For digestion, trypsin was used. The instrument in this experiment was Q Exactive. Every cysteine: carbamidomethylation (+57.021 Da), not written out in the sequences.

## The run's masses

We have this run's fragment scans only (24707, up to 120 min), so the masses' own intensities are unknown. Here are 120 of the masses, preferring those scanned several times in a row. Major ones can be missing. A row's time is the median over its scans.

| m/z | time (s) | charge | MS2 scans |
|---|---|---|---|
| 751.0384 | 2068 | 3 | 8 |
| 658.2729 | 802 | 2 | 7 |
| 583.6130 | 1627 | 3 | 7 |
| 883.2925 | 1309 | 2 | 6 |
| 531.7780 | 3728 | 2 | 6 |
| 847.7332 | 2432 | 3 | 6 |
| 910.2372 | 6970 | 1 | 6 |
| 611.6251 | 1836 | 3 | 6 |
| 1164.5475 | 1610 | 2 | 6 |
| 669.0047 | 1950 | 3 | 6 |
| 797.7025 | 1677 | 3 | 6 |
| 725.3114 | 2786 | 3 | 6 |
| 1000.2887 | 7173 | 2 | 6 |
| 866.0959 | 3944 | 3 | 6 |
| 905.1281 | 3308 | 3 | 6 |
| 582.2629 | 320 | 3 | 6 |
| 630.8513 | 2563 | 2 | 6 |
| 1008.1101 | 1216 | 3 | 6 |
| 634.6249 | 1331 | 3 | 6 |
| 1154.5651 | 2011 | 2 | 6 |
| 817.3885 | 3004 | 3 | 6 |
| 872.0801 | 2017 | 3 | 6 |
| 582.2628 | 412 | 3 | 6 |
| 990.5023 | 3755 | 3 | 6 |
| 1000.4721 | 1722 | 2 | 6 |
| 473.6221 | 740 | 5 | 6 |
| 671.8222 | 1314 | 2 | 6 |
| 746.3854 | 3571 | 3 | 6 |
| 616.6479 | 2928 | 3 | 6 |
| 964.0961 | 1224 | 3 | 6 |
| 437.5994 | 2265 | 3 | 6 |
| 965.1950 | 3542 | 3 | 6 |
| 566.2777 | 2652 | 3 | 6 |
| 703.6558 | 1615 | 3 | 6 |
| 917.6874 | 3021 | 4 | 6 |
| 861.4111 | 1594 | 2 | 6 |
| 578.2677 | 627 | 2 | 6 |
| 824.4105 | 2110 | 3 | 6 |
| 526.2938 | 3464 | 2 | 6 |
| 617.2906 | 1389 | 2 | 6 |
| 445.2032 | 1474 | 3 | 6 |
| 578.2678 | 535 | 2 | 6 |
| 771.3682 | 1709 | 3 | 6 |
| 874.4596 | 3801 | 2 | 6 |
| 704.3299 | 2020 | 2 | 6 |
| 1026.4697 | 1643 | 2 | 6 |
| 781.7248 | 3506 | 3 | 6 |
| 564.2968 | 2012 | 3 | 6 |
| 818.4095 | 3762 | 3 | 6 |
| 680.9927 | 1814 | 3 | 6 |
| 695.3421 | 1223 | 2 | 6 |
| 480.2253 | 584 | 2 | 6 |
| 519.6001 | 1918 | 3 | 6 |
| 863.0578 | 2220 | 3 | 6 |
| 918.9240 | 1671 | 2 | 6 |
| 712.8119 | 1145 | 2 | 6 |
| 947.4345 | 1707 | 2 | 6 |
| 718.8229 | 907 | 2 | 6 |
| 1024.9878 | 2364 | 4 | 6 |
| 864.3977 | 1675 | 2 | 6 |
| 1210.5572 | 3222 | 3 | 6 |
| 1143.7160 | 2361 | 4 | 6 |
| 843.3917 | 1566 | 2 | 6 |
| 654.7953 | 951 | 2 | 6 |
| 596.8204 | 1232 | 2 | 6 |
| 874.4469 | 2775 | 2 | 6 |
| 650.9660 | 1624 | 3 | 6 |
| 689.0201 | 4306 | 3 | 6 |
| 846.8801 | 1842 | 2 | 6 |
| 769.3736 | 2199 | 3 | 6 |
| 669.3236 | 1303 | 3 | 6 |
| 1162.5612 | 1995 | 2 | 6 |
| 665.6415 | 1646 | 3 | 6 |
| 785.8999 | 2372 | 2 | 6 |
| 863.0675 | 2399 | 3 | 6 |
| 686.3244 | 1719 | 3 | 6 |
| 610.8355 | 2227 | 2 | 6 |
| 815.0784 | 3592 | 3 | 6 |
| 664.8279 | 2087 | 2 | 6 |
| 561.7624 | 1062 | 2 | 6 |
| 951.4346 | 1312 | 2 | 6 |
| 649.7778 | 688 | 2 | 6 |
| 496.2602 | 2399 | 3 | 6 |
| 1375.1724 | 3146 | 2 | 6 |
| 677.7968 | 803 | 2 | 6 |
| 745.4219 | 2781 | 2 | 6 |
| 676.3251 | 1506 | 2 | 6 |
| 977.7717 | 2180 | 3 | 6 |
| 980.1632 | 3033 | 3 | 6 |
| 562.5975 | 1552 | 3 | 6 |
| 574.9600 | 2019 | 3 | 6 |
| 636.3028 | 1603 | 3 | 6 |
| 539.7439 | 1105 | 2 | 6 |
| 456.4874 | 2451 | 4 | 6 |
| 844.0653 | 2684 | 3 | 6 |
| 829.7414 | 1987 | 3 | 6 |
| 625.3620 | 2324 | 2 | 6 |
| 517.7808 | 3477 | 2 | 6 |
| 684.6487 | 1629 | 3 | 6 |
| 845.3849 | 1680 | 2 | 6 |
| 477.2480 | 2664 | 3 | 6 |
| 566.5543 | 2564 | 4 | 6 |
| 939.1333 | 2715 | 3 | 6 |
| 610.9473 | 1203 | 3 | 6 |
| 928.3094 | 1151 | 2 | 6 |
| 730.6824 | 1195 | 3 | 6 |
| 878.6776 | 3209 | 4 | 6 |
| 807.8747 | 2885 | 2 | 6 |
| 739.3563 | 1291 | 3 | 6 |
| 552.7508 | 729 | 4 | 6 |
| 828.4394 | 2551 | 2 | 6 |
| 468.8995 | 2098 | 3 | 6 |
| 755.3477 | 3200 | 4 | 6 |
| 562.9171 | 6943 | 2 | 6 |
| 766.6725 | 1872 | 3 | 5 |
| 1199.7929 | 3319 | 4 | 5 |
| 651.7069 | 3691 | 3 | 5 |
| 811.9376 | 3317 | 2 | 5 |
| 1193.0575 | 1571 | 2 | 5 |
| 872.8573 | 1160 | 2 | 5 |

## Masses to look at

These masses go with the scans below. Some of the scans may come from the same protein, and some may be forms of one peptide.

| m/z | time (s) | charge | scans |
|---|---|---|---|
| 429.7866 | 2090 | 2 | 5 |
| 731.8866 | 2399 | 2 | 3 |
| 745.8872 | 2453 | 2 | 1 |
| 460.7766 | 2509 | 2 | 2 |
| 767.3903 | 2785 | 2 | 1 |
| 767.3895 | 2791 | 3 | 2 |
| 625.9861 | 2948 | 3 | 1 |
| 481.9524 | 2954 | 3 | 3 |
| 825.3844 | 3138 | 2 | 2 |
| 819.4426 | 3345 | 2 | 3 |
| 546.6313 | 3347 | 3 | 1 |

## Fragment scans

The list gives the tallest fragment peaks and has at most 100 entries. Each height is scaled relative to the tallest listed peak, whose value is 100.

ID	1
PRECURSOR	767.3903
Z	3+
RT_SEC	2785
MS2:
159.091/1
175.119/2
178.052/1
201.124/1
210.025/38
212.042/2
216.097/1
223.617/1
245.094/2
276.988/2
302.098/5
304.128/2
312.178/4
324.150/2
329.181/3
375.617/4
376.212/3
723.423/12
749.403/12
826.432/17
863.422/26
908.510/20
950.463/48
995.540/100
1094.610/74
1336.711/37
Ion assignments: 175.119 (y1+) | 312.178 (y2+) | 723.423 (y6+) | 908.510 (y8+) | 995.540 (y9+) | 1094.610 (y10+) | 1336.711 (y13+) | 304.128 (b3-H2O+) | 329.181 (internal-TQV) | 159.091 (imm W)
Sequence: SSFTQVWQNGAVSGQALQVHR
Conf.: 0.90

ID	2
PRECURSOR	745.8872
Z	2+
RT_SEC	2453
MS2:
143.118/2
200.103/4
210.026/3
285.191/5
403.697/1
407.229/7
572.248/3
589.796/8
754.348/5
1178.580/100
Ion assignments: 407.229 (y3+) | 1178.580 (y11+) | 589.796 (y11++) | 200.103 (b3+) | 572.248 (internal-PSACGV)
Sequence: AAGIPSACGVSIPYK
Conf.: 0.60

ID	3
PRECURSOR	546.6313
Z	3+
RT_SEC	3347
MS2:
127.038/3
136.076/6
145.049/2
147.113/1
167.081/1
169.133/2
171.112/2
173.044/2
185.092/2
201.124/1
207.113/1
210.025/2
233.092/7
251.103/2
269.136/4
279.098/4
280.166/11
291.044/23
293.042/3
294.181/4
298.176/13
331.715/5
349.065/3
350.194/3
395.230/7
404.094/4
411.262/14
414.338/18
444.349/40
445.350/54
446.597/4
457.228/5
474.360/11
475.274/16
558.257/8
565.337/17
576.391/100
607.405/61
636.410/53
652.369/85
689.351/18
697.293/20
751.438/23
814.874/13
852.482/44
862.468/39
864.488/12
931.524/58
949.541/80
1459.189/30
Ion assignments: 147.113 (y1+) | 294.181 (y2+) | 395.230 (y3+) | 565.337 (y5+) | 652.369 (y6+) | 751.438 (y7+) | 852.482 (y8+) | 949.541 (y9+) | 475.274 (y9++) | 279.098 (b2+) | 689.351 (b6+) | 931.524 (y9-H2O+) | 558.257 (b5-H2O+) | 251.103 (a2+) | 280.166 (internal-PSL-H2O) | 298.176 (internal-PSL) | 411.262 (internal-PSLL) | 136.076 (imm Y)
Sequence: YDPSLLPTVSGITFK
Conf.: 0.99

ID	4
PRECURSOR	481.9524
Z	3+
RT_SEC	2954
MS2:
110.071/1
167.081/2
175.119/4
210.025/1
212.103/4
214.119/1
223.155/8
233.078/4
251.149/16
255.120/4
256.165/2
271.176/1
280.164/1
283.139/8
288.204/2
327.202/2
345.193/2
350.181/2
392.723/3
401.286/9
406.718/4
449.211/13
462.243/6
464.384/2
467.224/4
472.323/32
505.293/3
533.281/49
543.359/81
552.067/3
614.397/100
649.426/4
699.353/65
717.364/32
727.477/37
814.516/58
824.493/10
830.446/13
Ion assignments: 175.119 (y1+) | 288.204 (y2+) | 401.286 (y3+) | 472.323 (y4+) | 543.359 (y5+) | 614.397 (y6+) | 727.477 (y7+) | 814.516 (y8+) | 251.149 (b2+) | 462.243 (b4+) | 533.281 (b5+) | 717.364 (b7+) | 830.446 (b8+) | 271.176 (y2-NH3+) | 699.353 (b7-H2O+) | 350.181 (b7-H2O++) | 406.718 (b8-H2O++) | 223.155 (a2+) | 212.103 (internal-PN) | 214.119 (internal-AAA) | 256.165 (internal-LAA) | 283.139 (internal-PNA) | 327.202 (internal-LAAA) | 467.224 (internal-PNAPS) | 110.071 (imm H)
Sequence: HIPNAPSLAAALLR
Conf.: 0.55
Competing matches: HIPNAPSLAAALIR, probability 0.40
Mass alone cannot separate the I and L versions.

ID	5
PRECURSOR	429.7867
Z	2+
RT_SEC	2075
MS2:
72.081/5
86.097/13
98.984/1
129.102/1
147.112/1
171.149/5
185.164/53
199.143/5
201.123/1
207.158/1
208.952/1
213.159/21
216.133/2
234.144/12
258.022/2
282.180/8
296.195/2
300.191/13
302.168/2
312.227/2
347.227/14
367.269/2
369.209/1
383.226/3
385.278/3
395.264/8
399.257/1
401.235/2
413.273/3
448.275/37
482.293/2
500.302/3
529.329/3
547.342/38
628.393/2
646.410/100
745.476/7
Ion assignments: 147.112 (y1+) | 234.144 (y2+) | 347.227 (y3+) | 448.275 (y4+) | 547.342 (y5+) | 646.410 (y6+) | 745.476 (y7+) | 213.159 (b2+) | 312.227 (b3+) | 129.102 (y1-H2O+) | 216.133 (y2-H2O+) | 529.329 (y5-H2O+) | 628.393 (y6-H2O+) | 185.164 (a2+) | 171.149 (internal-VV-CO) | 199.143 (internal-VV) | 201.123 (internal-VT) | 282.180 (internal-VVT-H2O) | 300.191 (internal-VVT) | 302.168 (internal-TLS) | 399.257 (internal-VVVT) | 401.235 (internal-VTLS) | 413.273 (internal-VVTL) | 72.081 (imm V) | 86.097 (imm L/I)
Sequence: LVVVTLSK
Conf.: 0.99

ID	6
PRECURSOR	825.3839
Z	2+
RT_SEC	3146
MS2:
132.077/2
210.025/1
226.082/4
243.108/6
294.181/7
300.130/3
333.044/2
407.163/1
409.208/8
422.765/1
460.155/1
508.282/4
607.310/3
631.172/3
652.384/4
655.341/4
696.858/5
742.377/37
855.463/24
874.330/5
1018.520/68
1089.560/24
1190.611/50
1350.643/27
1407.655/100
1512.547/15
Ion assignments: 294.181 (y2+) | 409.208 (y3+) | 508.282 (y4+) | 655.341 (y5+) | 742.377 (y6+) | 855.463 (y7+) | 1018.520 (y8+) | 1089.560 (y9+) | 1190.611 (y10+) | 1350.643 (y11+) | 1407.655 (y12+) | 243.108 (b2+) | 300.130 (b3+) | 460.155 (b4+) | 226.082 (b2-NH3+)
Sequence: NQGCTAYISFVDFK
Conf.: 0.99

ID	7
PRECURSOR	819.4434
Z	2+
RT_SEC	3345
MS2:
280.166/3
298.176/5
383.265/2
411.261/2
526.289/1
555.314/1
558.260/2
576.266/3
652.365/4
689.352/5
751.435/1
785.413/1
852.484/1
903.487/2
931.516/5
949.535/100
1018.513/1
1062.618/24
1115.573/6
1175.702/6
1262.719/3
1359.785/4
Same neutral mass as scan 3, in a different charge state and at about the same time. Recurring here: scan 3's b6+, y6+, y7+, y8+ and y9+.
Ion assignments: 652.365 (y6+) | 751.435 (y7+) | 852.484 (y8+) | 949.535 (y9+) | 1062.618 (y10+) | 1175.702 (y11+) | 1359.785 (y13+) | 576.266 (b5+) | 689.352 (b6+) | 931.516 (y9-H2O+) | 558.260 (b5-H2O+) | 280.166 (internal-PSL-H2O) | 298.176 (internal-PSL) | 411.261 (internal-PSLL) | 555.314 (internal-PTVSGI)
Sequence: YDPSLLPTVSGITFK
Conf.: 0.99

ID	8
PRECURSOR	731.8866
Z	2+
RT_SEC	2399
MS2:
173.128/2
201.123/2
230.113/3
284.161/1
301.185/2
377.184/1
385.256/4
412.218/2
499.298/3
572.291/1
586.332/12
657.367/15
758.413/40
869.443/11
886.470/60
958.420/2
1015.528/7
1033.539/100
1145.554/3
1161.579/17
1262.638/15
Ion assignments: 385.256 (y3+) | 499.298 (y4+) | 586.332 (y5+) | 657.367 (y6+) | 758.413 (y7+) | 886.470 (y8+) | 1033.539 (y9+) | 1262.638 (y11+) | 201.123 (b2+) | 869.443 (y8-NH3+) | 1015.528 (y9-H2O+) | 572.291 (y10-H2O++) | 284.161 (b3-H2O+) | 412.218 (b4-H2O+) | 173.128 (a2+) | 230.113 (internal-TQ) | 377.184 (internal-TQF)
Sequence: SLTQFQTASNPLR
Conf.: 0.99

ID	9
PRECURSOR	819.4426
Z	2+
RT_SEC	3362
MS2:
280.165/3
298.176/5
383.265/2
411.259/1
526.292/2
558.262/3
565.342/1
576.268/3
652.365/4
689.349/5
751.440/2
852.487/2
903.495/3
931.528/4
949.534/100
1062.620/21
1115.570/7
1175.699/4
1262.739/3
Same neutral mass as scan 3, in a different charge state and at about the same time. Shared peaks include that scan's b6+, y5+, y6+, y7+, y8+ and y9+.
Ion assignments: 565.342 (y5+) | 652.365 (y6+) | 751.440 (y7+) | 852.487 (y8+) | 949.534 (y9+) | 1062.620 (y10+) | 1175.699 (y11+) | 1262.739 (y12+) | 576.268 (b5+) | 689.349 (b6+) | 931.528 (y9-H2O+) | 558.262 (b5-H2O+) | 280.165 (internal-PSL-H2O) | 298.176 (internal-PSL) | 411.259 (internal-PSLL)
Sequence: YDPSLLPTVSGITFK
Conf.: 0.99

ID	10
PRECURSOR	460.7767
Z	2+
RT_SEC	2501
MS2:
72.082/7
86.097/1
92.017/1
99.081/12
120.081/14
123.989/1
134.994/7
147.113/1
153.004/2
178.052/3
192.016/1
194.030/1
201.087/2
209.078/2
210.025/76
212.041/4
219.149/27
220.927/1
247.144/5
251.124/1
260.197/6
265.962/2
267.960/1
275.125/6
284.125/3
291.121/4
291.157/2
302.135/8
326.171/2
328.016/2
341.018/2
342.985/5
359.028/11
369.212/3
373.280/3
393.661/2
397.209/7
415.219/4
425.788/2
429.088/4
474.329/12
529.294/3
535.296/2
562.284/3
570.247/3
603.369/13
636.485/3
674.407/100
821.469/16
Ion assignments: 147.113 (y1+) | 260.197 (y2+) | 373.280 (y3+) | 474.329 (y4+) | 603.369 (y5+) | 674.407 (y6+) | 821.469 (y7+) | 247.144 (b2+) | 219.149 (a2+) | 201.087 (internal-AE) | 284.125 (internal-AET-H2O) | 302.135 (internal-AET) | 415.219 (internal-AETL) | 72.082 (imm V) | 86.097 (imm L/I) | 120.081 (imm F)
Sequence: VFAETLLK
Conf.: 0.99

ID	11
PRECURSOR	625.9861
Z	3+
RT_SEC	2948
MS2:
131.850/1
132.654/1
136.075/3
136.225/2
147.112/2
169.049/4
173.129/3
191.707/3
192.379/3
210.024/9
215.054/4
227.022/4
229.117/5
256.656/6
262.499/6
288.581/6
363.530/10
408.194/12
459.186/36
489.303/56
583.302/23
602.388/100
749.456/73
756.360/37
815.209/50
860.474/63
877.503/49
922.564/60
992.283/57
Ion assignments: 147.112 (y1+) | 489.303 (y4+) | 602.388 (y5+) | 749.456 (y6+) | 877.503 (y7+) | 459.186 (b5+) | 756.360 (b8+) | 860.474 (y7-NH3+) | 229.117 (internal-ID)
Sequence: TGNADPSIDQQFLTQLK
Conf.: 0.90

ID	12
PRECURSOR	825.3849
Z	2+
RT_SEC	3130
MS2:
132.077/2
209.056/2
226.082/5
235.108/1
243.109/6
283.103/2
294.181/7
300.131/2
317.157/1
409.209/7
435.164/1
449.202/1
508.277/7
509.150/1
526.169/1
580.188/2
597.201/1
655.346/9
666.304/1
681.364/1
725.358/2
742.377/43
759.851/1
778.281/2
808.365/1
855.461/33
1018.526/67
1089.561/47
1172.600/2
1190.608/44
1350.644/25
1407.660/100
Same precursor as scan 6 and at about the same time. Shared peaks include that scan's y5+, y6+, y7+, y8+, y9+, y10+, y11+ and y12+.
Ion assignments: 294.181 (y2+) | 409.209 (y3+) | 508.277 (y4+) | 655.346 (y5+) | 742.377 (y6+) | 855.461 (y7+) | 1018.526 (y8+) | 1089.561 (y9+) | 1190.608 (y10+) | 1350.644 (y11+) | 1407.660 (y12+) | 243.109 (b2+) | 300.131 (b3+) | 1172.600 (y10-H2O+) | 759.851 (y13-NH3++) | 226.082 (b2-NH3+) | 283.103 (b3-NH3+) | 778.281 (b7-NH3+) | 235.108 (internal-AY) | 449.202 (internal-SFVD)
Sequence: NQGCTAYISFVDFK
Conf.: 0.99

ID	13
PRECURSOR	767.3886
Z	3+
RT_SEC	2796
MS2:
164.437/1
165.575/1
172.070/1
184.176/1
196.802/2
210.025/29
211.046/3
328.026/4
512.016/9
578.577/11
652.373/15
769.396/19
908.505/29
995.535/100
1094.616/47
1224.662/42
Same precursor as scan 1 and at about the same time. The peaks in common include that scan's y8+, y9+ and y10+.
Ion assignments: 908.505 (y8+) | 995.535 (y9+) | 1094.616 (y10+) | 172.070 (internal-NG)
Sequence: SSFTQVWQNGAVSGQALQVHR
Conf.: 0.60

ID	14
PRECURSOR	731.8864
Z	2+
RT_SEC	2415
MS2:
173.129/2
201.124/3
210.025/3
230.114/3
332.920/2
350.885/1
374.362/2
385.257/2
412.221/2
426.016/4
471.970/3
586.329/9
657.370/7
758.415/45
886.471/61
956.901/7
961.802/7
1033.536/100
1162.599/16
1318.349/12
The same precursor as scan 8 and at about the same time. Recurring here: scan 8's b2+, y3+, y5+, y6+, y7+, y8+ and y9+.
Ion assignments: 385.257 (y3+) | 586.329 (y5+) | 657.370 (y6+) | 758.415 (y7+) | 886.471 (y8+) | 1033.536 (y9+) | 201.124 (b2+) | 412.221 (b4-H2O+) | 173.129 (a2+) | 230.114 (internal-TQ)
Sequence: SLTQFQTASNPLR
Conf.: 0.99

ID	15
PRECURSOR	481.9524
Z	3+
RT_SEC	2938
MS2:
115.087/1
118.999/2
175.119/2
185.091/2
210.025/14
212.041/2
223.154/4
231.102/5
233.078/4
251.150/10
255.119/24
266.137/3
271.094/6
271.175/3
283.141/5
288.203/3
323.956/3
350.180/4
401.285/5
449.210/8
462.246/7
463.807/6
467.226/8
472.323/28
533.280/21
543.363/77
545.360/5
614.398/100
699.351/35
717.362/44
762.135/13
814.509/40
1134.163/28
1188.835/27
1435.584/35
Ion assignments: 175.119 (y1+) | 288.203 (y2+) | 401.285 (y3+) | 472.323 (y4+) | 543.363 (y5+) | 614.398 (y6+) | 814.509 (y8+) | 251.150 (b2+) | 462.246 (b4+) | 533.280 (b5+) | 717.362 (b7+) | 271.175 (y2-NH3+) | 699.351 (b7-H2O+) | 350.180 (b7-H2O++) | 223.154 (a2+) | 185.091 (internal-PS) | 283.141 (internal-PNA) | 467.226 (internal-PNAPS)
Sequence: HIPNAPSLAAALLR
Conf.: 0.55
Competing matches: HIPNAPSLAAALIR, probability 0.40
Mass alone cannot separate the I and L versions.

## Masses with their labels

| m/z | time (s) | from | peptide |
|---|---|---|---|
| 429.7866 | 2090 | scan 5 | LVVVTLSK |
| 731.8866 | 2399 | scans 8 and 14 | SLTQFQTASNPLR |
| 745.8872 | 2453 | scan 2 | AAGIPSACGVSIPYK (uncertain) |
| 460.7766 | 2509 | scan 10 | VFAETLLK |
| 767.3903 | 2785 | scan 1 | SSFTQVWQNGAVSGQALQVHR |
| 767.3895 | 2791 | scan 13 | SSFTQVWQNGAVSGQALQVHR (uncertain) |
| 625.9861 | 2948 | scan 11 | TGNADPSIDQQFLTQLK |
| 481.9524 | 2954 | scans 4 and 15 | HIPNAPSLAAALLR (I or L uncertain) |
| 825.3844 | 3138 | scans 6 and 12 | NQGCTAYISFVDFK |
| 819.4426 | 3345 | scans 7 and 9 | YDPSLLPTVSGITFK |
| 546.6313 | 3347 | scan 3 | YDPSLLPTVSGITFK |